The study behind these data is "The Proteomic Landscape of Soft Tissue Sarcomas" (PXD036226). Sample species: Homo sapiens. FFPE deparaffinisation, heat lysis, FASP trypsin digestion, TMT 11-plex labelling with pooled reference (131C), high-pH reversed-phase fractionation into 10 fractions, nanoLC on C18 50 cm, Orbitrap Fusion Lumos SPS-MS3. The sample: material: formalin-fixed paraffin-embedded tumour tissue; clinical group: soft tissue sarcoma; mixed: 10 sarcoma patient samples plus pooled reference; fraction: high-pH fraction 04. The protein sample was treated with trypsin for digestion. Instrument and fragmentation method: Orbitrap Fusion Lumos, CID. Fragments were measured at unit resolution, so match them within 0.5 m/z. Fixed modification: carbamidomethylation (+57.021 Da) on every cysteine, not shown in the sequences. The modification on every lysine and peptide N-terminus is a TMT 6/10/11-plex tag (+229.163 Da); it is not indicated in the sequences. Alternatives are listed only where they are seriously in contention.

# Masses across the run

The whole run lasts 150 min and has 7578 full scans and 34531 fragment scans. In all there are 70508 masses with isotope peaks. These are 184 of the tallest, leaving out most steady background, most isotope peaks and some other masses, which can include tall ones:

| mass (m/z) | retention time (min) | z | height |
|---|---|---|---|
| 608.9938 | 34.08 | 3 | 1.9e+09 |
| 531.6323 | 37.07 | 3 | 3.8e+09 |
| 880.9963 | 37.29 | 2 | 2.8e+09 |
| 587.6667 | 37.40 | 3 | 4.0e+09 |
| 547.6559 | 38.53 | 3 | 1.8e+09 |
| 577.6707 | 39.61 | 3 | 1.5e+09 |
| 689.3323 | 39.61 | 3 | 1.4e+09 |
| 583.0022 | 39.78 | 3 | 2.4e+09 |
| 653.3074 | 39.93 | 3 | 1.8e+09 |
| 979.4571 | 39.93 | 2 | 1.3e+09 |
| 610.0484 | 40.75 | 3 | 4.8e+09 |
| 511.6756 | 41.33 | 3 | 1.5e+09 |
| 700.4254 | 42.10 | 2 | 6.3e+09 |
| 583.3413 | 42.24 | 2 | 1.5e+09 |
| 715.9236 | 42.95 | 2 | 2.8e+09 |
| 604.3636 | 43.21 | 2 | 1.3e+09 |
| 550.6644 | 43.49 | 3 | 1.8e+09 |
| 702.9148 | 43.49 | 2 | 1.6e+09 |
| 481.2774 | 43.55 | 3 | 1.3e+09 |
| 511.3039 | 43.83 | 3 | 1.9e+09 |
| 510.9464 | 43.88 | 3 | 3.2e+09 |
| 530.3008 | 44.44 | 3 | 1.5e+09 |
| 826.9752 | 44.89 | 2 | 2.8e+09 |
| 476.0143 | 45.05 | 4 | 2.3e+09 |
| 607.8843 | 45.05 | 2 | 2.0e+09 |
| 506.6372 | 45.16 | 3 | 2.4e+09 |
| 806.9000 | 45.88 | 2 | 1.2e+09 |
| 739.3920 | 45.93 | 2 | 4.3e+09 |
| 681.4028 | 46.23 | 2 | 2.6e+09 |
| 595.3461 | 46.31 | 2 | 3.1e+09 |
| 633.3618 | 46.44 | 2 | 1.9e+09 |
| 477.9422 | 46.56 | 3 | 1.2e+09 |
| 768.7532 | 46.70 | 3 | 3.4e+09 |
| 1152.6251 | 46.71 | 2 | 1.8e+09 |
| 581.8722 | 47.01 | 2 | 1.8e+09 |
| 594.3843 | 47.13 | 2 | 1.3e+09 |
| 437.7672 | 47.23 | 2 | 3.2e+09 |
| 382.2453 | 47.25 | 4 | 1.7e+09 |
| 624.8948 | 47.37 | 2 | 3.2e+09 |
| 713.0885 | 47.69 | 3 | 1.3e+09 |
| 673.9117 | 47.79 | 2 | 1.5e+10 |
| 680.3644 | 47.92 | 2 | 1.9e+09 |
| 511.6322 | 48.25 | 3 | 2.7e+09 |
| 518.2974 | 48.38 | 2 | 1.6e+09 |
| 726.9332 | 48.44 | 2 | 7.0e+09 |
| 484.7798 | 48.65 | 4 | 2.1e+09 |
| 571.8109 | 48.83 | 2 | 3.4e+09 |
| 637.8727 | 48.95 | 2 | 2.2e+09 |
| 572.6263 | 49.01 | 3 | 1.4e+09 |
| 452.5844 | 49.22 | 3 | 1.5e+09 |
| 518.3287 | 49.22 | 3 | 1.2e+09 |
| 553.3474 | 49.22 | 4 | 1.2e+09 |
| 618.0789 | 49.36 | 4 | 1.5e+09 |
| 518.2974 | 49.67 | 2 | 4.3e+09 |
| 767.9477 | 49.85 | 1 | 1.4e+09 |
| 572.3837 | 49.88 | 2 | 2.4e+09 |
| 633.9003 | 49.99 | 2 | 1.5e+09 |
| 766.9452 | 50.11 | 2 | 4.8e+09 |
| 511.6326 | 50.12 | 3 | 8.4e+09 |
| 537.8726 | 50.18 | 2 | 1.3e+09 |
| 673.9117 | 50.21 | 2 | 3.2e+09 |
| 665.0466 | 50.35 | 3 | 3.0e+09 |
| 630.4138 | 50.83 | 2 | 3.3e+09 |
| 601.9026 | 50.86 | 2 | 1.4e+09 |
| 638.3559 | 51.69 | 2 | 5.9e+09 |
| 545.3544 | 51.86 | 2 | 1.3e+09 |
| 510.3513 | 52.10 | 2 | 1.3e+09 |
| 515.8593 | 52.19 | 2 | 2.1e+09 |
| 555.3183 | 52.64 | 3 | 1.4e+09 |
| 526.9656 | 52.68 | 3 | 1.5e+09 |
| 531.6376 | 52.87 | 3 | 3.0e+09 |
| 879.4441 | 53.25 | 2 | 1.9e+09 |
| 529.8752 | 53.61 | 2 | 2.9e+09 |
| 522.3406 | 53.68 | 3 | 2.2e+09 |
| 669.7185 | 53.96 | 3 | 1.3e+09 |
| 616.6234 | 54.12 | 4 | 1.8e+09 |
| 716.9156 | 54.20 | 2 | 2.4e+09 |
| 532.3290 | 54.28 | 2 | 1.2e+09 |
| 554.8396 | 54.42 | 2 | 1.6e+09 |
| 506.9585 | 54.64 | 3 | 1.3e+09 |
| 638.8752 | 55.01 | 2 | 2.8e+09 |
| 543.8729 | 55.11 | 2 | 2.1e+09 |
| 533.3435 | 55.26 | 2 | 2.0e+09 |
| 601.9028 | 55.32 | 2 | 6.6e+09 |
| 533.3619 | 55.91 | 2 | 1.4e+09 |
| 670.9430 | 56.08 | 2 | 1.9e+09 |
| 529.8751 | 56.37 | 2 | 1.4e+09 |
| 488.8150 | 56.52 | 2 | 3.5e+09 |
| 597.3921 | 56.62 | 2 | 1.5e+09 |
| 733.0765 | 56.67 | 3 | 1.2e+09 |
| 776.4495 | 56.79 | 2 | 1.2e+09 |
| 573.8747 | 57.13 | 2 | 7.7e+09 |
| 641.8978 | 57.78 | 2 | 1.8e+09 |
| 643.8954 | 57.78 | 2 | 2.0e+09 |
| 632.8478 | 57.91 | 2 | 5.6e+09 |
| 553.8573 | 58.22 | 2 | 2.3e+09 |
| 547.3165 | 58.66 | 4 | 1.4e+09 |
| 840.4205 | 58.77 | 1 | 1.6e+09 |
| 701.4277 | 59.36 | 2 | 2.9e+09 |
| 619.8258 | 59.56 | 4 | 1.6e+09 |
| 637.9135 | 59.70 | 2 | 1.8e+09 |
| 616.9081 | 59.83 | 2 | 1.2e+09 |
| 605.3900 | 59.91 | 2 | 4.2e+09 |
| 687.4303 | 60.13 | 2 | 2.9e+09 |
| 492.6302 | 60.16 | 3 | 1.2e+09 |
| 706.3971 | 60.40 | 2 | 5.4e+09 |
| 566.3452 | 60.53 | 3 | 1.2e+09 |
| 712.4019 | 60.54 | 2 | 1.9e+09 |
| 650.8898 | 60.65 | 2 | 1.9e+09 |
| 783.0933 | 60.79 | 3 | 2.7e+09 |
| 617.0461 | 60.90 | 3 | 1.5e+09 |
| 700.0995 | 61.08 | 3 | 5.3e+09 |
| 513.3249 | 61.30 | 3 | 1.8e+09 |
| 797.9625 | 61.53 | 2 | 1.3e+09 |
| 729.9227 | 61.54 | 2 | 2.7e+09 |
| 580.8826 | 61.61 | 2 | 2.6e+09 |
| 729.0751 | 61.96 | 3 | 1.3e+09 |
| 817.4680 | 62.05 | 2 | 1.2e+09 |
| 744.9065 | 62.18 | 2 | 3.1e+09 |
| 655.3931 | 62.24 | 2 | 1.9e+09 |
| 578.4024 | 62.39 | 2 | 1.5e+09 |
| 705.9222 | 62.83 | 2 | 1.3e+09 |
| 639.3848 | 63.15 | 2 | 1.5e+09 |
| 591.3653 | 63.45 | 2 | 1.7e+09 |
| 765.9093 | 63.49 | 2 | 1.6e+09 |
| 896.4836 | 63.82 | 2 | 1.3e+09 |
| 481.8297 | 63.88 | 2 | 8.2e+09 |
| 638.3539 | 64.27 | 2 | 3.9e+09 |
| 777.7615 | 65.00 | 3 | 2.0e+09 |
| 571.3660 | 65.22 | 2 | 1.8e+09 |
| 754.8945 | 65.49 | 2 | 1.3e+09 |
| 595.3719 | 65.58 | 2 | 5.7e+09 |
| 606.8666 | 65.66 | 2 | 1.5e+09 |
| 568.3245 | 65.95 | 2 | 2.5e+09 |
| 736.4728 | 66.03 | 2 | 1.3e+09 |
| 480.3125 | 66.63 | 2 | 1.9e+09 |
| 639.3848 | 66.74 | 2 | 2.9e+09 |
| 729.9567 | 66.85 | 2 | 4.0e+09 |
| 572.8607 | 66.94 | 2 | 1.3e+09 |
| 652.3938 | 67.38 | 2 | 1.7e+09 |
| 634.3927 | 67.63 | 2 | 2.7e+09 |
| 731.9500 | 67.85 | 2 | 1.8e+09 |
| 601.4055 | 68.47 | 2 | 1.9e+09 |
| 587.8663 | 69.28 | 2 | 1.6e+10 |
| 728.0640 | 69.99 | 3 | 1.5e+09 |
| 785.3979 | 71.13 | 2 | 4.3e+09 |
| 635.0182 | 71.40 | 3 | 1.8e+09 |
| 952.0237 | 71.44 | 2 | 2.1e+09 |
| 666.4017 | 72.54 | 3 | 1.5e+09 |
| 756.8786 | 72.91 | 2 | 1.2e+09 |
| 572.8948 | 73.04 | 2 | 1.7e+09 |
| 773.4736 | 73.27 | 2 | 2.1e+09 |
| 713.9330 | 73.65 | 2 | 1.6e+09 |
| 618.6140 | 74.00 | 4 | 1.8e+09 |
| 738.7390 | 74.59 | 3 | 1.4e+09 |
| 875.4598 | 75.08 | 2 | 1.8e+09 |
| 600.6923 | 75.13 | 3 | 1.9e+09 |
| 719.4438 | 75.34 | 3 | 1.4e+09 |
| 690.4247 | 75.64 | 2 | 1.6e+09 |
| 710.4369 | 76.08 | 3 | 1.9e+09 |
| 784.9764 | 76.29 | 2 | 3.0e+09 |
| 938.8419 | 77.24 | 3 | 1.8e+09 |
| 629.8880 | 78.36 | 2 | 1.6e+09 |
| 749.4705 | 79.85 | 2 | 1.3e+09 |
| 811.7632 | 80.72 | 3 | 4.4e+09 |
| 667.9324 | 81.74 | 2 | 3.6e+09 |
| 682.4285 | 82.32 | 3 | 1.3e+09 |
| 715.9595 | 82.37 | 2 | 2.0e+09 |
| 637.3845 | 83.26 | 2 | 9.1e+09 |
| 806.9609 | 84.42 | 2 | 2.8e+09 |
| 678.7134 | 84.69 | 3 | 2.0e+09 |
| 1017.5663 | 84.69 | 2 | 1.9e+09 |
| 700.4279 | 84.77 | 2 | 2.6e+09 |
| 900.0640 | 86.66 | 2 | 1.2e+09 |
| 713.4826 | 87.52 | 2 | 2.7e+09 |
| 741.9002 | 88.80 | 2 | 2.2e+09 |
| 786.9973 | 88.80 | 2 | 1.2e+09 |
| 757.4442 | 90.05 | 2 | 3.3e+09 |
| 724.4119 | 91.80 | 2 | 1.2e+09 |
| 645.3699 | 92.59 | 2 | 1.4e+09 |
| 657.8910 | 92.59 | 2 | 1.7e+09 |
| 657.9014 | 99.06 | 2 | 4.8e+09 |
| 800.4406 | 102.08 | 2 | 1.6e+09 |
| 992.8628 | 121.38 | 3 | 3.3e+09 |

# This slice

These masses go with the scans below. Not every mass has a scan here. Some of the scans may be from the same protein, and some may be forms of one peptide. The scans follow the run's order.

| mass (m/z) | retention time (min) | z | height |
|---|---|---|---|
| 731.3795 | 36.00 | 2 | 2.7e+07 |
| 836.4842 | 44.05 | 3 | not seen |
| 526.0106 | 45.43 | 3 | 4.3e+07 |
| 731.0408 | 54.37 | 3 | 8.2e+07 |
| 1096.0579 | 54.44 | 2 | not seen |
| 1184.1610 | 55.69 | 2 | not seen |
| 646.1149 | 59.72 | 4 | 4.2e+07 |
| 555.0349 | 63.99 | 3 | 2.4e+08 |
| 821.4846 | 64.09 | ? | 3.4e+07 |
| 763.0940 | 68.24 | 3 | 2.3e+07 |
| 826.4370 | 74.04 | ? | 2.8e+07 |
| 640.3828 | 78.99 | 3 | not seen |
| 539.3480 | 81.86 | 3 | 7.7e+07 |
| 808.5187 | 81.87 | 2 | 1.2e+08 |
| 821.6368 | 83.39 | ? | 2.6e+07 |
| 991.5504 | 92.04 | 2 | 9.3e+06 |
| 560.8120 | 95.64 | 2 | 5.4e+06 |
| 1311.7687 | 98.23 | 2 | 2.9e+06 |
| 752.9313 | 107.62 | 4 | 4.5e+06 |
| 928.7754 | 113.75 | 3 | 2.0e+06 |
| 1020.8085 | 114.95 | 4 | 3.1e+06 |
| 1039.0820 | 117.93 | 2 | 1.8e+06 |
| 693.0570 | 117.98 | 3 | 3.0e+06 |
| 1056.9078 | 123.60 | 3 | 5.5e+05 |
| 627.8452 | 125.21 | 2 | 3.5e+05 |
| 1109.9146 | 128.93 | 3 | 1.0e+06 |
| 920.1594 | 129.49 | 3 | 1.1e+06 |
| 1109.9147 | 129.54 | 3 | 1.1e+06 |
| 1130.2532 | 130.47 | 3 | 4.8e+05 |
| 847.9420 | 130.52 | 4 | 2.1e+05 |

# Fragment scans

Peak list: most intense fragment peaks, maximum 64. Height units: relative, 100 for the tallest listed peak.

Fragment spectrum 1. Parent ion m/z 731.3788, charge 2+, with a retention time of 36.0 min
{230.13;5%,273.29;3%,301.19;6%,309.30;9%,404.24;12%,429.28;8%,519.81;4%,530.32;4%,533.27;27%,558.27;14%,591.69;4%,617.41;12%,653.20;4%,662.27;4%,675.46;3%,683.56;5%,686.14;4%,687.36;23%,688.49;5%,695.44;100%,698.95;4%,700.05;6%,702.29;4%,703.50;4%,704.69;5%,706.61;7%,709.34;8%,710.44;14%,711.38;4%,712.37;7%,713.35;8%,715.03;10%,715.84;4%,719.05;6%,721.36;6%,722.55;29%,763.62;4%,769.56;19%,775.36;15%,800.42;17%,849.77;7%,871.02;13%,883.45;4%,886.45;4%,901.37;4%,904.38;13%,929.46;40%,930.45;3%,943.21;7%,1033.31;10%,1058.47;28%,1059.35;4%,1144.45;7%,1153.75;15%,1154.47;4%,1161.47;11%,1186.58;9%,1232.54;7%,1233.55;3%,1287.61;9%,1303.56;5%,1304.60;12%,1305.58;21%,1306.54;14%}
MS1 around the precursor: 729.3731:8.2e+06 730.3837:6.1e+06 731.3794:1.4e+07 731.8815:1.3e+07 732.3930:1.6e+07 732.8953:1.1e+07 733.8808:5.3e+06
Suggested sequence: AQQ[Deamidated]ELEEQTR (high, 99%)
Peaks accounted for: 929.46 (b6+); 722.55 (prec-H2O++); 1058.47 (b7+); 533.27 (y4+); 687.36 (b4+); 800.42 (b5+); 775.36 (y6+); 558.27 (b3+); 904.38 (y7+); 404.24 (y3+); 1161.47 (y9+); 1033.31 (y8+); 1287.61 (b9+); 1186.58 (b8+); 429.28 (b2+); 1144.45 (y9-NH3+); 301.19 (b1+); 688.49 (b4+ 13C); 1059.35 (b7+ 13C); 662.27 (y5+); 886.45 (y7-H2O+); 530.32 (a3+); 930.45 (b6+ 13C); 273.29 (a1+)

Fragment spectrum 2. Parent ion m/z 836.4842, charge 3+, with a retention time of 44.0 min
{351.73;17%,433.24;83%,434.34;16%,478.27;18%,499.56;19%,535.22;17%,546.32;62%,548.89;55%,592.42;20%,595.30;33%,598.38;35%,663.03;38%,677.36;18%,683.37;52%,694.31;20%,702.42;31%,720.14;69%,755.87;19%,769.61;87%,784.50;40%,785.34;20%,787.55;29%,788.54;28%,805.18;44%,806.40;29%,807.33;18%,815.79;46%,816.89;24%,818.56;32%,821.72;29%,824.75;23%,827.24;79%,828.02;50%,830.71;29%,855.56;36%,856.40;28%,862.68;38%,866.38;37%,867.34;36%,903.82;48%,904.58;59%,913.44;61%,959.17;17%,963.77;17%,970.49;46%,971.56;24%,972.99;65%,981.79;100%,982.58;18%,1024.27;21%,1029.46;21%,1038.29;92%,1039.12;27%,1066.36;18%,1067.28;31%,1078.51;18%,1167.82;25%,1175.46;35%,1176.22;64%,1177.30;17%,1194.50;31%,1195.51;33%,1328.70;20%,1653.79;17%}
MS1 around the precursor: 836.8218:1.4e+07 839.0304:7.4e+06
Suggested sequence: KDGTHVVENVDATHIGK (high, 99%)
Peaks accounted for: 981.79 (b14++); 1038.29 (b15++); 769.61 (b10++); 433.24 (y2+); 827.24 (b11++); 720.14 (b9++); 546.32 (y3+); 913.44 (b13++); 548.89 (b6++); 683.37 (y4+); 970.49 (y7+); 784.50 (y5+); 862.68 (b12++); 663.03 (b8++); 855.56 (y6+); 598.38 (b7++); 702.42 (b2+); 830.71 (prec-H2O+++); 971.56 (y7+ 13C); 824.75 (y13++); 1029.46 (b15-NH3++ or b15-H2O++); 785.34 (y5+ 13C); 592.42 (y9++); 755.87 (y12++); 499.56 (b5++); 1066.36 (b16++); 1078.51 (b6-H2O+); 535.22 (y8++); 351.73 (b2++); 434.34 (y2+ 13C)

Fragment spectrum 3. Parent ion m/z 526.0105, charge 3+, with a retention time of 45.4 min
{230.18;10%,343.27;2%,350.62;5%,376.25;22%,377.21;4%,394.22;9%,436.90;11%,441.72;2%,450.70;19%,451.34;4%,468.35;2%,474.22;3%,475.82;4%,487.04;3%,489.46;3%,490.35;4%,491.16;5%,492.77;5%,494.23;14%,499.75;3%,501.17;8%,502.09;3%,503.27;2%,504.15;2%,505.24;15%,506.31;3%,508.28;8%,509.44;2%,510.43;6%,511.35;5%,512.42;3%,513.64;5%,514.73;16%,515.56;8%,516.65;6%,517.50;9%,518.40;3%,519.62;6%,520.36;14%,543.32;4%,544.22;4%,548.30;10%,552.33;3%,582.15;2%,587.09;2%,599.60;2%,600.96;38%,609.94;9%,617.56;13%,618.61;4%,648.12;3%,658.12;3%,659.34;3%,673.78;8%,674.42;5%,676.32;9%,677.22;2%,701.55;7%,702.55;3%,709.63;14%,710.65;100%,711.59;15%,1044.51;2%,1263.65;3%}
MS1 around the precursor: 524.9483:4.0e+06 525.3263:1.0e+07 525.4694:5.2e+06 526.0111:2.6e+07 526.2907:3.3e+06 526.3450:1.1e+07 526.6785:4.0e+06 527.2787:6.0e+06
Suggested sequence: LKSLQGDK (high, 99%)
Peaks accounted for: 600.96 (b7++); 376.25 (y1+); 450.70 (b4++); 514.73 (b5++); 520.36 (prec-H2O+++); 617.56 (y7++); 548.30 (y3+); 394.22 (b3++); 676.32 (y4+); 491.16 (y2+); 377.21 (y1+ 13C); 543.32 (b6++); 474.22 (y2-NH3+); 343.27 (b1+); 677.22 (y4+ 13C)

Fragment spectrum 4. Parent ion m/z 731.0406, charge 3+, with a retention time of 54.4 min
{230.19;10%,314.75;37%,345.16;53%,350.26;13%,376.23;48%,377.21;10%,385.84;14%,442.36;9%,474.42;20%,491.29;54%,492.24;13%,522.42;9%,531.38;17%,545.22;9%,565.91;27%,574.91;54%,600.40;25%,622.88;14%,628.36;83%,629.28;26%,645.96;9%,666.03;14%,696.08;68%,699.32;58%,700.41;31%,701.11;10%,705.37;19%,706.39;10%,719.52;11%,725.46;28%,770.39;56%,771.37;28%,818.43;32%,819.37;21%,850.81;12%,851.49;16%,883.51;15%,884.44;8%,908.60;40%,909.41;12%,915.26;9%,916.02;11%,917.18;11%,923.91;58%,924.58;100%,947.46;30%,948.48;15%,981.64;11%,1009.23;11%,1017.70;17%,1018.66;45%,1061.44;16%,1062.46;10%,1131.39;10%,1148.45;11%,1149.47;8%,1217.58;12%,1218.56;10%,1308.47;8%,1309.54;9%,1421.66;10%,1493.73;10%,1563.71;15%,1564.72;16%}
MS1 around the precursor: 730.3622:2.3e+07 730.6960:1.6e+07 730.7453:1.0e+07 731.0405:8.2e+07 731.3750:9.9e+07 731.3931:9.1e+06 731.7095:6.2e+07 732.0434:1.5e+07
Suggested sequence: N[Deamidated]SLCIENSCIAAHDK (high, 99%)
Peaks accounted for: 628.36 (y3+); 699.32 (y4+); 923.91 (y14++); 770.39 (y5+); 491.29 (y2+); 574.91 (b8++); 345.16 (b1+); 376.23 (y1+); 908.60 (b14++); 314.75 (y3++); 818.43 (b5+); 700.41 (y4+ 13C); 947.46 (b6+); 771.37 (y5+ 13C); 565.91 (y8++ or b8-H2O++); 629.28 (y3+ 13C); 819.37 (b5+ 13C); 705.37 (b4+); 531.38 (b7++); 1061.44 (b7+); 1564.72 (b12+ 13C); 1563.71 (b12+); 883.51 (y6+); 948.48 (b6+ 13C); 622.88 (y9++); 385.84 (y5++); 492.24 (y2+ 13C); 350.26 (y4++); 850.81 (b13++); 1148.45 (b8+); 1062.46 (b7+ 13C); 1421.66 (b10+); 706.39 (b4+ 13C); 377.21 (y1+ 13C); 442.36 (y6++); 545.22 (b3+); 522.42 (y7++ or b7-H2O++); 645.96 (b9-H2O++); 1149.47 (b8+ 13C); 1308.47 (b9+); 884.44 (y6+ 13C)

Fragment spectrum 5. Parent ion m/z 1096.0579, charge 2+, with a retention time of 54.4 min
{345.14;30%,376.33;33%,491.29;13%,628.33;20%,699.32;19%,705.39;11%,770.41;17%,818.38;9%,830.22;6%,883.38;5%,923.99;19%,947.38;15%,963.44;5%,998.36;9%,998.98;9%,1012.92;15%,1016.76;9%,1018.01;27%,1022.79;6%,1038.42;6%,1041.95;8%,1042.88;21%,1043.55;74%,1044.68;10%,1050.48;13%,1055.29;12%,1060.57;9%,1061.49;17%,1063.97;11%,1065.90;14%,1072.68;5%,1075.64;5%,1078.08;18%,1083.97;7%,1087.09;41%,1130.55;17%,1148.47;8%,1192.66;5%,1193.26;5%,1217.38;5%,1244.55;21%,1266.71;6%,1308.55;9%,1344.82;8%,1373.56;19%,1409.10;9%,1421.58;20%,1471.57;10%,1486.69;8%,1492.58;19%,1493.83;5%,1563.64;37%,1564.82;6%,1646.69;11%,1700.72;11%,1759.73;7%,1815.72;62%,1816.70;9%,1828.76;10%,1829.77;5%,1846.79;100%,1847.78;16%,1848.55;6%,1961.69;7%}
Same neutral mass as scan 4, at another charge and at about the same time. Shared peaks include scan 4's b12+, y1+, y2+, y3+, y4+, y5+, y6+ and y14++.
Suggested sequence: N[Deamidated]SLCIENSCIAAHDK (high, 99%)
Peaks accounted for: 1846.79 (y14+); 1043.55 (y7+); 1815.72 (b14+); 1087.09 (prec-H2O++); 1563.64 (b12+); 376.33 (y1+); 345.14 (b1+); 1244.55 (y9+); 628.33 (y3+); 1421.58 (b10+); 1492.58 (b11+); 699.32 (y4+); 923.99 (y14++); 1373.56 (y10+); 1061.49 (b7+); 770.41 (y5+); 1130.55 (y8+); 1847.78 (y14+ 13C); 947.38 (b6+); 491.29 (y2+); 1700.72 (b13+); 705.39 (b4+); 1646.69 (y12+); 1828.76 (y14-H2O+); 1044.68 (y7+ 13C); 818.38 (b5+); 1308.55 (b9+); 1816.70 (b14+ 13C); 1486.69 (y11+); 1148.47 (b8+); 1759.73 (y13+); 1564.82 (b12+ 13C); 883.38 (y6+)

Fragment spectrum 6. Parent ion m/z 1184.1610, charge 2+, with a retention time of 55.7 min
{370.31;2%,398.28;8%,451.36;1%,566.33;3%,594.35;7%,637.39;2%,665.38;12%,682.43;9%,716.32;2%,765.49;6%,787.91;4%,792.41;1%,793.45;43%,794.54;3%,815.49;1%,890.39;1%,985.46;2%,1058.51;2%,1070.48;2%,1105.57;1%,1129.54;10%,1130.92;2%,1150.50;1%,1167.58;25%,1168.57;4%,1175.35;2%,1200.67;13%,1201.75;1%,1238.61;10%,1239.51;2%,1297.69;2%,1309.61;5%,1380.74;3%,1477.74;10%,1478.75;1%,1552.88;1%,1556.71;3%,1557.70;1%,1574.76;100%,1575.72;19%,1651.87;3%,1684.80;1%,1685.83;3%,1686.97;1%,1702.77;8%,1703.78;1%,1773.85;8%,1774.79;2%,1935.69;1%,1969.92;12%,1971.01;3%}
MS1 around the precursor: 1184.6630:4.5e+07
Suggested sequence: PAPVAQPPAAAPPSAVGSSAAAPR (high, 99%)
Peaks accounted for: 1574.76 (y18+); 793.45 (b6+); 1167.58 (y13+); 1575.72 (y18+ 13C); 1200.67 (b11+); 665.38 (b5+); 1969.92 (y22+); 1238.61 (y14+); 1477.74 (y17+); 1129.54 (b10+); 1773.85 (y20+); 398.28 (b2+); 1702.77 (y19+); 594.35 (b4+); 765.49 (a6+); 1309.61 (y15+); 1168.57 (y13+ 13C); 787.91 (y18++); 1971.01 (y22+ 13C); 566.33 (a4+); 1380.74 (y16+); 794.54 (b6+ 13C); 1651.87 (b16+); 1685.83 (y19-NH3+); 1556.71 (y18-H2O+); 637.39 (a5+); 1070.48 (y12+); 1058.51 (b9+); 1297.69 (b12+); 716.32 (y8+); 1774.79 (y20+ 13C); 1239.51 (y14+ 13C); 1684.80 (y19-H2O+); 815.49 (y9+); 1201.75 (b11+ 13C); 1703.78 (y19+ 13C); 1478.75 (y17+ 13C); 1686.97 (y19-NH3+ 13C); 1552.88 (b15+)

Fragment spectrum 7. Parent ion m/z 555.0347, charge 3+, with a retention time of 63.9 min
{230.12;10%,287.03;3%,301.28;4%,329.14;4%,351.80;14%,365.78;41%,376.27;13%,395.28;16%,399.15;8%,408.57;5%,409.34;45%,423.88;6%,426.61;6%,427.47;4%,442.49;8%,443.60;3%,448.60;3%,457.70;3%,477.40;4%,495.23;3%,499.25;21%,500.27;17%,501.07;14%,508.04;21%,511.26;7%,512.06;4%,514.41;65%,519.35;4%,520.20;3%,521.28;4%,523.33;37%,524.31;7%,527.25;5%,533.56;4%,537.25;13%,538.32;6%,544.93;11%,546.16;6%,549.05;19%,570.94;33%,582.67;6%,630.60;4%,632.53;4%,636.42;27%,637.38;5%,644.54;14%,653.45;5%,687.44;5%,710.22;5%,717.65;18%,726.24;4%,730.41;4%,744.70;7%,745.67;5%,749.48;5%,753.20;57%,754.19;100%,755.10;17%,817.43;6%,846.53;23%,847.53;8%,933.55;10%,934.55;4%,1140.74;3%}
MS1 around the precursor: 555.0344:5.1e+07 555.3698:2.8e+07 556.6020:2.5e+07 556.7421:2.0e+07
Suggested sequence: KE[Methyl]SPLLFK (fairly high, 90%)
Peaks accounted for: 514.41 (b5++); 409.34 (b3++); 365.78 (b2++); 523.33 (y2+); 570.94 (b6++); 636.42 (y3+); 846.53 (y5+); 549.05 (prec-H2O+++); 644.54 (b7++); 376.27 (y1+); 933.55 (y6+); 847.53 (y5+ 13C); 524.31 (y2+ 13C); 423.88 (y5++); 817.43 (b3+); 637.38 (y3+ 13C); 749.48 (y4+); 934.55 (y6+ 13C); 730.41 (b2+); 1140.74 (b6+)

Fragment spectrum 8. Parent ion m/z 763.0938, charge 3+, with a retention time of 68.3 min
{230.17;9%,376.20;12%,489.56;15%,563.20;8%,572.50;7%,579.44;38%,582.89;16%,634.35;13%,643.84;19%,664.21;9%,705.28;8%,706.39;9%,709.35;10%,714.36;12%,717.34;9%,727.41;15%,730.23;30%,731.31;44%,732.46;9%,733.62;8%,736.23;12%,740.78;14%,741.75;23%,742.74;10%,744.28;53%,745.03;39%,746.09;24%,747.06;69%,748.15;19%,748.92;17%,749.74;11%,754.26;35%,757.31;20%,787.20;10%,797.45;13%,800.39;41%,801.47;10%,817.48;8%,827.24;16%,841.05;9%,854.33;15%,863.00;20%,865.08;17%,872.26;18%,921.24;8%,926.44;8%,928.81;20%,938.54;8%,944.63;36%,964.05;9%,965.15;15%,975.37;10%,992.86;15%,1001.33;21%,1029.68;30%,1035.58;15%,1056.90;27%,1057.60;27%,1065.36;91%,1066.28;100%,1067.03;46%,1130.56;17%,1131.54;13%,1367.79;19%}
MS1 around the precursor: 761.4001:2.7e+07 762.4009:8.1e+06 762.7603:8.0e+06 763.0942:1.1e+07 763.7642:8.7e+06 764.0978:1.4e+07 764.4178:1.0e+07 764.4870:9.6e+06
Suggested sequence: GIYAYGFEKPSAIQ[Deamidated]QR (low, 60%) / GIYAYGFEKPSAIQQ[Deamidated]R (very low, 35%)
Fragments explained for the first candidate: 744.28 (b9++); 800.39 (y7+); 579.44 (y8++); 944.63 (y14++); 1001.33 (y15++ or b7+); 757.31 (prec-H2O+++); 863.00 (y13++ or b12-H2O++); 928.81 (b13++); 643.84 (y9++); 872.26 (b12++); 1130.56 (b8+); 634.35 (b4+); 1131.54 (b8+ 13C); 797.45 (b5+); 801.47 (y7+ 13C); 717.34 (y10++); 563.20 (b3+)

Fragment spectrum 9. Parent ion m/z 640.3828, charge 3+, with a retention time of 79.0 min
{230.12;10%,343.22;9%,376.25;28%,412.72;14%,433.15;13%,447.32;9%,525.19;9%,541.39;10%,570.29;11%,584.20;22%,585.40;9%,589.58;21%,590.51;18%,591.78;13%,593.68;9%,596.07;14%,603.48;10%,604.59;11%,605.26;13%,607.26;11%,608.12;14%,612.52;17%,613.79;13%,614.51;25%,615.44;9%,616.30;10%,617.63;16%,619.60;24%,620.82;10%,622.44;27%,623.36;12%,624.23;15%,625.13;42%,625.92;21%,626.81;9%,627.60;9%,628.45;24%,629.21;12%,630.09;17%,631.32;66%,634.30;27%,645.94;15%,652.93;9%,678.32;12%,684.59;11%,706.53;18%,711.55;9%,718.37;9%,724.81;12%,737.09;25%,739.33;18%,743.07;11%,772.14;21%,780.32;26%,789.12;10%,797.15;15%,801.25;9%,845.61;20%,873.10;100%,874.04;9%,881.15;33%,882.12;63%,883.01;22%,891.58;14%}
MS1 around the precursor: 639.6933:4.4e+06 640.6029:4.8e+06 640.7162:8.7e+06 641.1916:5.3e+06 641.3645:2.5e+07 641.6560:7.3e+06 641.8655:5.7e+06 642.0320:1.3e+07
Suggested sequence: unidentified

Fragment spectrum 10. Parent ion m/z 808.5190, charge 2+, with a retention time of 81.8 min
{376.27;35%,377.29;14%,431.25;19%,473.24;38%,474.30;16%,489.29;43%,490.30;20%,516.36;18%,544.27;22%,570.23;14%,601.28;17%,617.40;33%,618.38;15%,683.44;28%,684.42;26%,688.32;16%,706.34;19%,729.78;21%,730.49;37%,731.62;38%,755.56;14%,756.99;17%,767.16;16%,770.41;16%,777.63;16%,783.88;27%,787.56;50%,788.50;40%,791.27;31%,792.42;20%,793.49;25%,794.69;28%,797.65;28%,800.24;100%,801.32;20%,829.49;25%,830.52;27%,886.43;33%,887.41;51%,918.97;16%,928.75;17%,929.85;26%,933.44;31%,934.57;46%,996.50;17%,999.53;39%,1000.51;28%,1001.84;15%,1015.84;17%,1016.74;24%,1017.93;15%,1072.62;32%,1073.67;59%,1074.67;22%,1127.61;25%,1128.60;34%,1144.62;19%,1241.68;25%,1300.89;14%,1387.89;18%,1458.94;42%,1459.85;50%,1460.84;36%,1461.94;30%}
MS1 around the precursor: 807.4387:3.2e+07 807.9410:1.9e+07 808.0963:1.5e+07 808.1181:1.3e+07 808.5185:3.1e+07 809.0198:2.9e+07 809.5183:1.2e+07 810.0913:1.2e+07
Suggested sequence: SNLGSVVLQLK (high, 99%)
Peaks accounted for: 787.56 (b6+); 489.29 (y2+); 999.53 (b8+); 730.49 (y4+); 376.27 (y1+); 886.43 (b7+); 617.40 (y3+); 1072.62 (y8+); 1000.51 (b8+ 13C); 829.49 (y5+); 1127.61 (b9+); 544.27 (b3+); 431.25 (b2+); 516.36 (a3+); 601.28 (b4+); 770.41 (b6-NH3+); 688.32 (b5+); 618.38 (y3+ 13C)

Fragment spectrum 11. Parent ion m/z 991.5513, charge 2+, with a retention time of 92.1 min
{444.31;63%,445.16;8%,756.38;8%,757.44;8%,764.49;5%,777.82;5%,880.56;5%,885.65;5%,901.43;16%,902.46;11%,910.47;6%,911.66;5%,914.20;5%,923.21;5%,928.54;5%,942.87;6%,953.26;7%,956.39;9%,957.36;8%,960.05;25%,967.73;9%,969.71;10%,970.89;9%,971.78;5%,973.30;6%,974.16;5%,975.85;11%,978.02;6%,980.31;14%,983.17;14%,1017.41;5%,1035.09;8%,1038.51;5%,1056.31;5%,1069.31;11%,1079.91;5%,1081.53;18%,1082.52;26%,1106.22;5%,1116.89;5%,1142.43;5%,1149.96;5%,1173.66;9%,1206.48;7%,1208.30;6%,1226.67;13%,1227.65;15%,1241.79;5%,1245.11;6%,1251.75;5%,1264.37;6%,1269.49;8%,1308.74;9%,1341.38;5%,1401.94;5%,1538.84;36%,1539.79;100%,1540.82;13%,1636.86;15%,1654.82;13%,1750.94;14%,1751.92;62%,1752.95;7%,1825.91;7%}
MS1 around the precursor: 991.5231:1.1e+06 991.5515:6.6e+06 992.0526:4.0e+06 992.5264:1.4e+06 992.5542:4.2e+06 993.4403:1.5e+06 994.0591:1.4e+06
Suggested sequence: VDPSQPIDLTQ[Deamidated]LVNGR (low, 45%) / VDPSQPIDLTQLVN[Deamidated]GR (very low, 20%)
Fragments explained for the first candidate: 444.31 (b2+); 1538.84 (y14+); 1081.53 (b8+); 901.43 (y8+); 1636.86 (b13+); 1750.94 (b14+); 1226.67 (y11+); 902.46 (y8+ 13C); 756.38 (b5+)

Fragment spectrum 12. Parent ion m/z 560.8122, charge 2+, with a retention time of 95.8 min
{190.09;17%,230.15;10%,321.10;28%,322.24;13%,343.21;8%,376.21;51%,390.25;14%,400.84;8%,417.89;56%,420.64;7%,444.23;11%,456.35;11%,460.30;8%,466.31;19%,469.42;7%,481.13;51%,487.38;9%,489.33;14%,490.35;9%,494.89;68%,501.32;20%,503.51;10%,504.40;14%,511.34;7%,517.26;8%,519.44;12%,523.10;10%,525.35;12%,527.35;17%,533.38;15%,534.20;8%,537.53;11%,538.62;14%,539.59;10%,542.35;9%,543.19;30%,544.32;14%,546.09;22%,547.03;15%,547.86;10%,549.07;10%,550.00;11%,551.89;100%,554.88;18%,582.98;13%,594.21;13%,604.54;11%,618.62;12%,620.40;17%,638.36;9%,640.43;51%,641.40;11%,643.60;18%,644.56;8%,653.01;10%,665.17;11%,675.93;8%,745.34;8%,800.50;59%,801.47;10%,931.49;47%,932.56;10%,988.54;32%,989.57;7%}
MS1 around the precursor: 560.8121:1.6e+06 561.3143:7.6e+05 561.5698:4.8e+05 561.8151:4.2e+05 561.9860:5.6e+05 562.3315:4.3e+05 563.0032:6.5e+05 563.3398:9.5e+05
Suggested sequence: ILALCMGN (high, 99%)
Peaks accounted for: 551.89 (prec-H2O++); 800.50 (b5+); 481.13 (y4+); 640.43 (b4+); 931.49 (b6+); 988.54 (b7+); 321.10 (y3+); 190.09 (y2+); 527.35 (b3+); 594.21 (y5+); 641.40 (b4+ 13C); 456.35 (b2+); 665.17 (y6+); 801.47 (b5+ 13C); 932.56 (b6+ 13C); 343.21 (b1+); 989.57 (b7+ 13C)

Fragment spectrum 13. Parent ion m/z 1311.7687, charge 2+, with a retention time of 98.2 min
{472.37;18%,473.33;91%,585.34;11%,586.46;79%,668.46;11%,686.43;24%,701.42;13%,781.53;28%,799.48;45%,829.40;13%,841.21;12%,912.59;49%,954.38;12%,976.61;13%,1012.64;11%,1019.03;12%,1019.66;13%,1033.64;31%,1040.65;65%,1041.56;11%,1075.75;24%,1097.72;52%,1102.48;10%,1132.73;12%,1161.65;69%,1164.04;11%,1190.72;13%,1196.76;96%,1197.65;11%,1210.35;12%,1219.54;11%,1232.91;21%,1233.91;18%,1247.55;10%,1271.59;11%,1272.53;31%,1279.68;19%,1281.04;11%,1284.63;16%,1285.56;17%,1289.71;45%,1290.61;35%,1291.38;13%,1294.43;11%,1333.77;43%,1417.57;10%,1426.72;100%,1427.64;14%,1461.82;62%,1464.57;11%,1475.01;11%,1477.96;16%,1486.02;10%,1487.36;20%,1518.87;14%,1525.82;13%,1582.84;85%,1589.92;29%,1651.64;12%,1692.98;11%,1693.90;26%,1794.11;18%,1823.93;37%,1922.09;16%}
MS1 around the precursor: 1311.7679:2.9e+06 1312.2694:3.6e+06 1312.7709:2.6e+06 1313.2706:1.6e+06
Suggested sequence: EILTLLQGVHQGAGFQDIPK (high, 99%)
Peaks accounted for: 1426.72 (y11+); 1196.76 (b9+); 473.33 (y2+); 1582.84 (y13+); 586.46 (y3+); 1161.65 (y9+); 1040.65 (b7+); 1461.82 (b11+); 1097.72 (b8+); 912.59 (b6+); 1289.71 (y10+); 799.48 (b5+); 1333.77 (b10+); 1823.93 (y15+); 1290.61 (y10+ 13C); 1033.64 (y7+); 1589.92 (b13+); 781.53 (b5-H2O+); 1693.90 (y14-NH3+); 686.43 (b4+); 1075.75 (b18++); 472.37 (b2+); 1794.11 (b15+); 1922.09 (b16+); 1518.87 (b12+); 1427.64 (y11+ 13C); 1019.66 (y17++); 829.40 (y5+); 1525.82 (y12+); 976.61 (y6+); 701.42 (y4+); 1132.73 (y19++); 1692.98 (y14-H2O+); 668.46 (b4-H2O+); 1012.64 (a7+); 1041.56 (b7+ 13C); 1197.65 (b9+ 13C); 585.34 (b3+)

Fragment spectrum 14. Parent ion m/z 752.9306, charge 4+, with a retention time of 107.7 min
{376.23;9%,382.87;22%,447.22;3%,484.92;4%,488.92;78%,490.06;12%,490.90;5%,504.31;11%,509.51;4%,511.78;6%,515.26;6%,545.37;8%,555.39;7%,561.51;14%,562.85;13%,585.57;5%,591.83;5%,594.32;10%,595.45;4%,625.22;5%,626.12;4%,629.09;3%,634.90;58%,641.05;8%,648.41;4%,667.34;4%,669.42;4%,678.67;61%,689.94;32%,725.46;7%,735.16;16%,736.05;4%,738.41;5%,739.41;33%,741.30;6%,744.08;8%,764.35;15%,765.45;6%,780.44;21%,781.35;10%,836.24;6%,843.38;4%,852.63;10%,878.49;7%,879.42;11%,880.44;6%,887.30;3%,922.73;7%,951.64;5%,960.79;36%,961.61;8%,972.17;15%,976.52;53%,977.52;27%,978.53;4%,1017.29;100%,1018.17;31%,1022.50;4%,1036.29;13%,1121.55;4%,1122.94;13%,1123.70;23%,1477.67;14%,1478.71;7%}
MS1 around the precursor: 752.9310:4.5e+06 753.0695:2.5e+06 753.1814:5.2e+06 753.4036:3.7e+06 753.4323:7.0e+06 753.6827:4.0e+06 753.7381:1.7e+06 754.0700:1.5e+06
Suggested sequence: QE[Methyl]ILAALEKGCSFLPDPYQK (low, 50%) / QEILAALE[Methyl]KGCSFLPDPYQK (very low, 30%)
Fragments explained for the first candidate: 1017.29 (b14++); 488.92 (y6++); 976.52 (y6+); 960.79 (b13++); 977.52 (y6+ 13C); 382.87 (y4++); 780.44 (b5-H2O+); 735.16 (b9++); 764.35 (y4+); 1122.94 (b16++); 879.42 (y5+); 504.31 (y2+); 781.35 (b5-H2O+ 13C); 376.23 (y1+); 545.37 (y7++); 765.45 (y4+ 13C); 880.44 (y5+ 13C); 951.64 (b13-H2O++); 843.38 (b11++); 667.34 (y3+); 887.30 (b12++)

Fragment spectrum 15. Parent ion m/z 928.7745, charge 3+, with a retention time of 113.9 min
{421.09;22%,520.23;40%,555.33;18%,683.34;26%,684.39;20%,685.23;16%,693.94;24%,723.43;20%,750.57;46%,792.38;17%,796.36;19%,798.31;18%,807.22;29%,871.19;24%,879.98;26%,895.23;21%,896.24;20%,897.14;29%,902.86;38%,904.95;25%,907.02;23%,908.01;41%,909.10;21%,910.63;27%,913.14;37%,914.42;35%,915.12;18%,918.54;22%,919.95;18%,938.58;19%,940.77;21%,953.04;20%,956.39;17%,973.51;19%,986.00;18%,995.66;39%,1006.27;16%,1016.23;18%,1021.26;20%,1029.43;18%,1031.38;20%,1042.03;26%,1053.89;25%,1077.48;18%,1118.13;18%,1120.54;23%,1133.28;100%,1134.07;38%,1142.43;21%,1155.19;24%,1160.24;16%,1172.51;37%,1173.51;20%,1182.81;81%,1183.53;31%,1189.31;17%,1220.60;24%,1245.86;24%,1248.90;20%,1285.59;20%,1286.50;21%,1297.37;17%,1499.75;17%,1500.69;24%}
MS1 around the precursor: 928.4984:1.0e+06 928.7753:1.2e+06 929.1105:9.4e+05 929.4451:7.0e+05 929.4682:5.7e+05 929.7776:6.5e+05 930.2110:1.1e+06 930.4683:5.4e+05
Suggested sequence: SWSYGQFEDGILDTCLYVMDR (fairly high, 90%)
Peaks accounted for: 1133.28 (b17++); 1182.81 (b18++); 750.57 (b11++); 520.23 (y4+); 1172.51 (y9+); 807.22 (b12++); 683.34 (y5+); 693.94 (b10++); 421.09 (y3+); 1285.59 (y10+); 1173.51 (y9+ 13C); 796.36 (y6+); 938.58 (b6+); 915.12 (b14++ or y15-H2O++); 986.00 (b15-H2O++); 956.39 (y7+); 1499.75 (b11+); 792.38 (b5-H2O+)

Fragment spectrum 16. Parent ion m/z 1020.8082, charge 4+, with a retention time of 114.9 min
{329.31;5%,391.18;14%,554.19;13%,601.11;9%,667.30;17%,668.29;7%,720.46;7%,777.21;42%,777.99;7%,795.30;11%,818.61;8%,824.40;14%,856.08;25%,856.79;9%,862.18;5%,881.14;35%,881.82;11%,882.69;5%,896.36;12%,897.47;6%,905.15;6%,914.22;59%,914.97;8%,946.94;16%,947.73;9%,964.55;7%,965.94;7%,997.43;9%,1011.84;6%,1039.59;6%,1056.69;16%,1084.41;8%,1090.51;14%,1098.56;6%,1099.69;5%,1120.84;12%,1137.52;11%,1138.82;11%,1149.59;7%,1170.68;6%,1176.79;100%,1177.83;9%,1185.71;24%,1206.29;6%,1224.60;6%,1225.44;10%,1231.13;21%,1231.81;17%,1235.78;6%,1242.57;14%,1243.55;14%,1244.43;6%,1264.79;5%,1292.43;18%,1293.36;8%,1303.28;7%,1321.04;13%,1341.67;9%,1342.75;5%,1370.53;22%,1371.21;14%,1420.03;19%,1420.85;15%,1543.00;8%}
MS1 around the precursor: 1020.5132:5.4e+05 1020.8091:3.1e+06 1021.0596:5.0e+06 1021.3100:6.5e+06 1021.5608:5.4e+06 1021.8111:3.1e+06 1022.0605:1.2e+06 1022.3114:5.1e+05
Suggested sequence: VPGE[Methyl]KGCPAALPLSNLYETLGVVGSTTTQLYTDR (medium, 75%)
Peaks accounted for: 777.21 (b11++); 1370.53 (b22++); 1420.03 (b23++); 1292.43 (b20++); 667.30 (y5+); 1242.57 (y11+); 1243.55 (y11+ 13C); 391.18 (y3+); 1321.04 (b21++ or y24++); 554.19 (y4+); 1120.84 (b17++); 896.36 (y7+); 795.30 (y6+); 601.11 (b7++); 1341.67 (y12+); 997.43 (y8+); 720.46 (b10++); 668.29 (y5+ 13C); 897.47 (y7+ 13C); 1039.59 (b16++); 1224.60 (y11-H2O+); 1235.78 (b19++); 1098.56 (y9+); 1264.79 (y23++); 329.31 (b1+); 1342.75 (y12+ 13C)

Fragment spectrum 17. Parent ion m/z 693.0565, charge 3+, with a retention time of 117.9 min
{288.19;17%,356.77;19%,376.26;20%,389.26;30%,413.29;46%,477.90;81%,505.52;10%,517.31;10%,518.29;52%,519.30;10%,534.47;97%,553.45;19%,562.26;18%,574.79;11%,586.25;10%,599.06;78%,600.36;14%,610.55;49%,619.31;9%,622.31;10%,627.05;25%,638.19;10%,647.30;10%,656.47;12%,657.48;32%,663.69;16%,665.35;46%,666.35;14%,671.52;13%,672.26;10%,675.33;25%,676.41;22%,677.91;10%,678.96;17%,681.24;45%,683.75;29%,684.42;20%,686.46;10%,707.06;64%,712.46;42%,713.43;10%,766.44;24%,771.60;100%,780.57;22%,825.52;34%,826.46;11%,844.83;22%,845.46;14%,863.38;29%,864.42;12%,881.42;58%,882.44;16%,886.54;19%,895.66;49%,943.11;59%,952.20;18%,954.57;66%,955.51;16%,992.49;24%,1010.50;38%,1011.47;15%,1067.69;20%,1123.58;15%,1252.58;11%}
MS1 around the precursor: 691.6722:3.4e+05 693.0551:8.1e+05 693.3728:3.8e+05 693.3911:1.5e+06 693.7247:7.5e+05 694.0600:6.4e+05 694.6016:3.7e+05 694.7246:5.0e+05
Suggested sequence: IQQIIEIEDTFETLR (high, 99%)
Peaks accounted for: 771.60 (b11-H2O++); 534.47 (b7++); 599.06 (b8++); 954.57 (b6+); 707.06 (b10++); 943.11 (b14-H2O++); 881.42 (y7+); 518.29 (y4+); 895.66 (b13++); 665.35 (y5+); 712.46 (b4+); 1010.50 (y8+); 825.52 (b5+); 389.26 (y3+); 863.38 (y7-H2O+); 627.05 (y10++); 992.49 (y8-H2O+); 766.44 (y6+); 780.57 (b11++); 684.42 (a4+); 1067.69 (b7+); 553.45 (y9-H2O++); 886.54 (b13-H2O++); 562.26 (y9++); 952.20 (b14++); 288.19 (y2+); 882.44 (y7+ 13C); 955.51 (b6+ 13C); 1123.58 (y9+); 1011.47 (y8+ 13C); 666.35 (y5+ 13C); 864.42 (y7-H2O+ 13C); 656.47 (b9++); 1252.58 (y10+); 826.46 (b5+ 13C); 519.30 (y4+ 13C); 713.43 (b4+ 13C); 647.30 (y5-H2O+ or b9-H2O++)

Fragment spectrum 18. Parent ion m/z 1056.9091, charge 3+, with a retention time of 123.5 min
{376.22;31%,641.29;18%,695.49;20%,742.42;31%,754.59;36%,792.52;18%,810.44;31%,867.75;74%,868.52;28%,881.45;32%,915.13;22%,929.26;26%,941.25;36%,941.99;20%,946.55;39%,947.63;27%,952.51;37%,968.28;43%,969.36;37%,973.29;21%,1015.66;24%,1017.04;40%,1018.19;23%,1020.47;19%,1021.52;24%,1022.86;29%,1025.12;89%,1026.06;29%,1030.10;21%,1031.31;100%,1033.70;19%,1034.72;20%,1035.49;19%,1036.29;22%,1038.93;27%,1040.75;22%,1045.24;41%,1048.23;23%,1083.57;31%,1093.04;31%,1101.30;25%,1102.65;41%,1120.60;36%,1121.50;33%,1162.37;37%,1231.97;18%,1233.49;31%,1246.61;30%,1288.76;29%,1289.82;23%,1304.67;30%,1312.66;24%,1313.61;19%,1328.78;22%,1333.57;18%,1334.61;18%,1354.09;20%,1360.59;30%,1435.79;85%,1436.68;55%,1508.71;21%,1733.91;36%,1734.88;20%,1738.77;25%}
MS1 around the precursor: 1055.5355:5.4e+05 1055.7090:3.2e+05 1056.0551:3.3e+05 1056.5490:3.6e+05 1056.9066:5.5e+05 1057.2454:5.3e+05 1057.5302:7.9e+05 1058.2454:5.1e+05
Suggested sequence: YLDLLVSSPAFPQPVGSLSPEPMPLER (fairly high, 90%)
Peaks accounted for: 1025.12 (y19++); 1435.79 (b11+); 867.75 (y16++); 1436.68 (b11+ 13C); 1102.65 (b8-H2O+); 946.55 (b6+); 1733.91 (y16+); 1120.60 (b8+); 941.25 (y17++); 742.42 (y6+); 1288.76 (b10+); 947.63 (b6+ 13C); 929.26 (b15++); 1101.30 (b19++); 1015.66 (b7-H2O+); 1312.66 (y12+); 1289.82 (b10+ 13C); 1508.71 (y14+); 1734.88 (y16+ 13C); 1033.70 (b7+); 1313.61 (y12+ 13C)

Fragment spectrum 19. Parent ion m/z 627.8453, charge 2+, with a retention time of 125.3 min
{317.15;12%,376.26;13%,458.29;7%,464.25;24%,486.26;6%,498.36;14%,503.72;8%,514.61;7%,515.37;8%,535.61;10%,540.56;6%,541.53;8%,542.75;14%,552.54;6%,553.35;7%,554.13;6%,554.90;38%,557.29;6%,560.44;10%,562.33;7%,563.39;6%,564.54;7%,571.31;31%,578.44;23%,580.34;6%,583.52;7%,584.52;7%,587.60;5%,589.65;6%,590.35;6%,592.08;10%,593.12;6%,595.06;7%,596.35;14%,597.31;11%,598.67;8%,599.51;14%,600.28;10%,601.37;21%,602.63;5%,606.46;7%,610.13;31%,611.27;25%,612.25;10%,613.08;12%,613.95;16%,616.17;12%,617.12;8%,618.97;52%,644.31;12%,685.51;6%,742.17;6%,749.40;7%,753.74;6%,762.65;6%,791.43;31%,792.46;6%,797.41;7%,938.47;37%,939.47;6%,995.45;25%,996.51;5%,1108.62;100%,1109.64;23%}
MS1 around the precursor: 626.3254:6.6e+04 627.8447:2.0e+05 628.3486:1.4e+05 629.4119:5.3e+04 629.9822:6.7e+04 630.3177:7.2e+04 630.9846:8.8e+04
Suggested sequence: EVWFFGLQ (high, 99%)
Peaks accounted for: 1108.62 (b7+); 618.97 (prec-H2O++); 938.47 (b5+); 791.43 (b4+); 611.27 (y5+); 995.45 (b6+); 464.25 (y4+); 1109.64 (b7+ 13C); 644.31 (b3+); 317.15 (y3+); 612.25 (y5+ 13C); 458.29 (b2+); 797.41 (y6+); 792.46 (b4+ 13C); 939.47 (b5+ 13C); 996.51 (b6+ 13C)

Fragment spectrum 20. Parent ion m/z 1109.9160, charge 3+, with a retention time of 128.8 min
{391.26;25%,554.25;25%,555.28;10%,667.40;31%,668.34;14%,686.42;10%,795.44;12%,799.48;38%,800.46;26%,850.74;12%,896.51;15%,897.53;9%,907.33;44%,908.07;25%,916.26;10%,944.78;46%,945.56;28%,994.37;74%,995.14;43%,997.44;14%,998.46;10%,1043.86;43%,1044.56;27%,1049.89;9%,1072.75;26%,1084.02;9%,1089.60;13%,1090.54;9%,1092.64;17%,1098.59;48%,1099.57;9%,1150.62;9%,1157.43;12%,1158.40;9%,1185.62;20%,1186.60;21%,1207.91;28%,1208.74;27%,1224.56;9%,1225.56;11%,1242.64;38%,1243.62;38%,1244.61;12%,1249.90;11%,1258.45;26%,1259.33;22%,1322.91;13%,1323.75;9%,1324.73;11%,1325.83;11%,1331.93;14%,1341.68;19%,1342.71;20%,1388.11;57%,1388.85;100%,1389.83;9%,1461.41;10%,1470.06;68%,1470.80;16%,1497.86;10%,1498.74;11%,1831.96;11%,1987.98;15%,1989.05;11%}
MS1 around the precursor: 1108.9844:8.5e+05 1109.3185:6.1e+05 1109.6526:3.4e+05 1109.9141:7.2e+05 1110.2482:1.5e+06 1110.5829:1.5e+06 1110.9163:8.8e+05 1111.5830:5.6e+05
Suggested sequence: GCPAALPLSN[Deamidated]LYETLGVVGSTTTQLYTDR (medium, 80%)
Peaks accounted for: 994.37 (b17++); 1388.11 (b25++); 1098.59 (y9+); 944.78 (b16++); 907.33 (b15-H2O++); 1043.86 (b18++); 1242.64 (y11+); 799.48 (b6+); 667.40 (y5+); 1207.91 (b22-H2O++ or y22-H2O++); 1258.45 (b23-H2O++); 391.26 (y3+); 554.25 (y4+); 1185.62 (y10+); 1341.68 (y12+); 1470.80 (b12-NH3+); 896.51 (y7+ or b7+); 997.44 (y8+); 850.74 (b14-H2O++); 795.44 (y6+); 1157.43 (b21-H2O++); 1325.83 (b11+ 13C); 1225.56 (y11-NH3+); 1498.74 (y14+ 13C); 1324.73 (b11+); 1497.86 (y14+); 916.26 (b15++); 686.42 (b5+); 998.46 (y8+ 13C); 555.28 (y4+ 13C); 1224.56 (y11-H2O+); 1099.57 (y9+ 13C)

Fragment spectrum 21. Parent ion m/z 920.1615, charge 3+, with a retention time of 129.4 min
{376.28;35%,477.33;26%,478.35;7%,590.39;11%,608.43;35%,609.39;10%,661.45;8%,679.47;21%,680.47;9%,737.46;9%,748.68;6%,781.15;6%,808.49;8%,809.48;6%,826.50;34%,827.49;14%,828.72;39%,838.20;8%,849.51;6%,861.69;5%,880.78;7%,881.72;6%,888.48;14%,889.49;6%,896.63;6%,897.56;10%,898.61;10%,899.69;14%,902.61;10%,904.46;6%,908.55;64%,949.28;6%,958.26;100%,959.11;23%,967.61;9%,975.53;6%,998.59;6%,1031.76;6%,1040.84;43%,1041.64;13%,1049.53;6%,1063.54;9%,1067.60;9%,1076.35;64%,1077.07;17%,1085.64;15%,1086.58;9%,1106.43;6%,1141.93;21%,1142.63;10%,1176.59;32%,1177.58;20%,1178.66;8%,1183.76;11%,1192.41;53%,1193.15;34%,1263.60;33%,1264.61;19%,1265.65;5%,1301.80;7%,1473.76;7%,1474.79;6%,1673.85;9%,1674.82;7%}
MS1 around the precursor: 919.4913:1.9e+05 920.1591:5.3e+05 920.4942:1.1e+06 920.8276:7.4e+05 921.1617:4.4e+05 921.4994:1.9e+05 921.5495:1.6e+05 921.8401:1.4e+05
Suggested sequence: N[Deamidated]NNDN[Deamidated]IFLSPLSISTAFAMTK (very low, 20%) / N[Deamidated]NN[Deamidated]DNIFLSPLSISTAFAMTK (very low, 20%) / N[Deamidated]N[Deamidated]NDNIFLSPLSISTAFAMTK (very low, 20%) / NN[Deamidated]NDN[Deamidated]IFLSPLSISTAFAMTK (very low, 15%)
Fragments explained for the first candidate: 958.26 (b16-H2O++); 1076.35 (b18++); 1192.41 (b20++); 1040.84 (b17++); 828.72 (b13-H2O++); 376.28 (y1+); 608.43 (y3+); 826.50 (y5+); 1263.60 (b9+); 1176.59 (b8+); 477.33 (y2+); 1141.93 (b19++ or y19-H2O++); 679.47 (y4+); 1177.58 (b8+ 13C); 1264.61 (b9+ 13C); 1085.64 (y8+); 827.49 (y5+ 13C); 888.48 (a6+); 590.39 (y3-H2O+); 609.39 (y3+ 13C); 897.56 (y6+); 680.47 (y4+ 13C); 1086.58 (y8+ 13C); 1063.54 (b7+); 1673.85 (b13+); 737.46 (b11++); 808.49 (y5-H2O+); 661.45 (y4-H2O+); 478.35 (y2+ 13C); 1473.76 (b11+); 1674.82 (b13+ 13C); 998.59 (y7+); 1031.76 (b17-H2O++); 1474.79 (b11+ 13C); 748.68 (y12++); 781.15 (b12++)

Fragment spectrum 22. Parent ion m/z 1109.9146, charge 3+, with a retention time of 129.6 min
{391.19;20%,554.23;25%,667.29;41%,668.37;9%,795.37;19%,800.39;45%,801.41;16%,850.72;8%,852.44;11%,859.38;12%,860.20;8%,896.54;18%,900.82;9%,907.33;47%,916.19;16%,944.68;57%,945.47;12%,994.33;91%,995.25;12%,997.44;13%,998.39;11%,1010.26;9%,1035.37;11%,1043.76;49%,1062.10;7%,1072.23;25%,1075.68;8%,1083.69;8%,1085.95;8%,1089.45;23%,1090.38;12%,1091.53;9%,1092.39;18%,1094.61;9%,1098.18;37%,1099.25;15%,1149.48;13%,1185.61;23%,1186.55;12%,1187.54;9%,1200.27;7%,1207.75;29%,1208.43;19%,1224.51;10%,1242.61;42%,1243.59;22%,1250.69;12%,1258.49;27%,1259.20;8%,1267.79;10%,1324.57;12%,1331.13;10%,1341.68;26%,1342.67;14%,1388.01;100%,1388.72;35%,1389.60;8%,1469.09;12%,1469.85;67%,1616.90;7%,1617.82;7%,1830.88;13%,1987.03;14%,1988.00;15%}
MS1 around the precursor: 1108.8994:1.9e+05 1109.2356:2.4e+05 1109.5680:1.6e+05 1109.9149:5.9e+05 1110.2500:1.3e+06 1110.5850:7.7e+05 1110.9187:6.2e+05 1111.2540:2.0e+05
Suggested sequence: no peptide assigned

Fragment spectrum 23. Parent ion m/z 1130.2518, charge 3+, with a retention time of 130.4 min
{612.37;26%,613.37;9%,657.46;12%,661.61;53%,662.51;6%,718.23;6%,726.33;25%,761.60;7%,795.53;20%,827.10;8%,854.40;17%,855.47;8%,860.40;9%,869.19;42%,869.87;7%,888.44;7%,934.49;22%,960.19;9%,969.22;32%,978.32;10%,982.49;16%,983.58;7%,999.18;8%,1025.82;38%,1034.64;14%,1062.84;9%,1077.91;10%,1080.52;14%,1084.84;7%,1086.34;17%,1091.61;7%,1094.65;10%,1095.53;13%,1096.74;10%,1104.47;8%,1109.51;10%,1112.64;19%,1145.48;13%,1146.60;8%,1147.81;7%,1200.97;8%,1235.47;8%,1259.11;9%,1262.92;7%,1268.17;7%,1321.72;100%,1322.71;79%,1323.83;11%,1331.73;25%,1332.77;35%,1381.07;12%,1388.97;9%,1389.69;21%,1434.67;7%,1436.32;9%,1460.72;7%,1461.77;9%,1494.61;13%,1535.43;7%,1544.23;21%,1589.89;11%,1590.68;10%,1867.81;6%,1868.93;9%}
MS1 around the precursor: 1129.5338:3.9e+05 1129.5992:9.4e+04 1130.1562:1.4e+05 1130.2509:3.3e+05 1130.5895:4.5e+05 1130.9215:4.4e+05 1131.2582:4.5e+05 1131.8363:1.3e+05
Suggested sequence: LDLDN[Deamidated]SGSLSVEEFMSLPELQQNPLVQR (fairly high, 90%)
Peaks accounted for: 1321.72 (y11+); 1322.71 (y11+ 13C); 661.61 (y11++); 869.19 (b14++); 1025.82 (b17-H2O++); 969.22 (b16-H2O++); 612.37 (y5+); 1331.73 (b11+); 726.33 (y6+); 934.49 (b15++); 1544.23 (b26++); 795.53 (b13++); 854.40 (y7+); 982.49 (y8+); 1034.64 (b17++); 1494.61 (b25++); 1095.53 (y9+); 1145.48 (b9+); 978.32 (b16++); 1259.11 (b21-H2O++); 1388.97 (b23++); 613.37 (y5+ 13C); 1868.93 (b15+ 13C); 855.47 (y7+ 13C); 1146.60 (b9+ 13C); 827.10 (y14++); 1460.72 (b12+); 1268.17 (b21++); 761.60 (y13++); 1434.67 (y12+); 888.44 (b6+); 983.58 (y8+ 13C); 1867.81 (b15+)

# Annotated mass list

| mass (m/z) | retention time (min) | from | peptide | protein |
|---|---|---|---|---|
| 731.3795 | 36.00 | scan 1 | AQQ[Deamidated]ELEEQTR | MSN |
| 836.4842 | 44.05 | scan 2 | KDGTHVVENVDATHIGK | F13A1 |
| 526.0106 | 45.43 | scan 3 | LKSLQGDK | TGFBI |
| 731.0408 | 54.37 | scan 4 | N[Deamidated]SLCIENSCIAAHDK | TGFBI |
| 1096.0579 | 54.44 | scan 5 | N[Deamidated]SLCIENSCIAAHDK | TGFBI |
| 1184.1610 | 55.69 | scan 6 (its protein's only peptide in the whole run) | PAPVAQPPAAAPPSAVGSSAAAPR | CHCHD2 (or a close relative) (rests on one peptide) |
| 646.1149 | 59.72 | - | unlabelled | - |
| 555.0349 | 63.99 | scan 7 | KE[Methyl]SPLLFK | MSN |
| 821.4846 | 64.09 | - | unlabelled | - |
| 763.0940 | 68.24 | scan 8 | GIYAYGFEKPSAIQ[Deamidated]QR (site uncertain) | EIF4A3 (or a close relative) |
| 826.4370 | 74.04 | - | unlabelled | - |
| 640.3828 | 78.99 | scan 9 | unlabelled | - |
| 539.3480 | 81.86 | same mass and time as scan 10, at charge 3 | SNLGSVVLQLK | DHX15 |
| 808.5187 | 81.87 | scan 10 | SNLGSVVLQLK | DHX15 |
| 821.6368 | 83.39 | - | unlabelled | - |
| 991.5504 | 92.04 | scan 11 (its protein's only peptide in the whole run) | VDPSQPIDLTQ[Deamidated]LVNGR (only a guess) | MRPL15, if the peptide is right (rests on one peptide) |
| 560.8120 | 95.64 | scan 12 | ILALCMGN | MSN (or a close relative) |
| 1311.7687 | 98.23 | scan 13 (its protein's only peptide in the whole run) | EILTLLQGVHQGAGFQDIPK | TSN (rests on one peptide) |
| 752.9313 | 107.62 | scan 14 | QE[Methyl]ILAALEKGCSFLPDPYQK (site uncertain) | PSAP |
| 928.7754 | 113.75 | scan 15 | SWSYGQFEDGILDTCLYVMDR | F13A1 |
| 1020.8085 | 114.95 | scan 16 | VPGE[Methyl]KGCPAALPLSNLYETLGVVGSTTTQLYTDR (uncertain) | TGFBI, if the peptide is right |
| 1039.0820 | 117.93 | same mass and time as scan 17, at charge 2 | IQQIIEIEDTFETLR | TGFBI |
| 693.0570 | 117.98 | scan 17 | IQQIIEIEDTFETLR | TGFBI |
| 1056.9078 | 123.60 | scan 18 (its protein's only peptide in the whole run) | YLDLLVSSPAFPQPVGSLSPEPMPLER | DPH2 (rests on one peptide) |
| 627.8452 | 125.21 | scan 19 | EVWFFGLQ | MSN (or a close relative) |
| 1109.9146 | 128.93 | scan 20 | GCPAALPLSN[Deamidated]LYETLGVVGSTTTQLYTDR (uncertain) | TGFBI, if the peptide is right |
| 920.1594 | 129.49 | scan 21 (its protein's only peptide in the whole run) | N[Deamidated]NNDN[Deamidated]IFLSPLSISTAFAMTK (only a guess) | SERPINC1 of Bos taurus, a contaminant, if the peptide is right (rests on one peptide) |
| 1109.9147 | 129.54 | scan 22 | unlabelled | - |
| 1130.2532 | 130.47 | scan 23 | LDLDN[Deamidated]SGSLSVEEFMSLPELQQNPLVQR | PPP3R1 |
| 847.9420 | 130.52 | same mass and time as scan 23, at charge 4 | LDLDN[Deamidated]SGSLSVEEFMSLPELQQNPLVQR | PPP3R1 |

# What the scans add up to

- Scans 1, 7, 12 and 19: 4 peptides of Moesin (MSN, P26038). These scans cover residues 41-48, 72-79, 280-287 and 361-370 of its 577 residues. 2 of the peptides could also come from a close relative.
- Scans 2 and 15: 2 peptides of Coagulation factor XIII A chain (F13A1, P00488). These scans cover residues 225-245 and 447-463 of its 732 residues.
- Scans 3, 4, 5 and 17: 3 peptides of Transforming growth factor-beta-induced protein ig-h3 (TGFBI, Q15582). These scans cover residues 243-257, 470-484 and 589-596 of its 683 residues. Scans 16 and 20 may belong here too.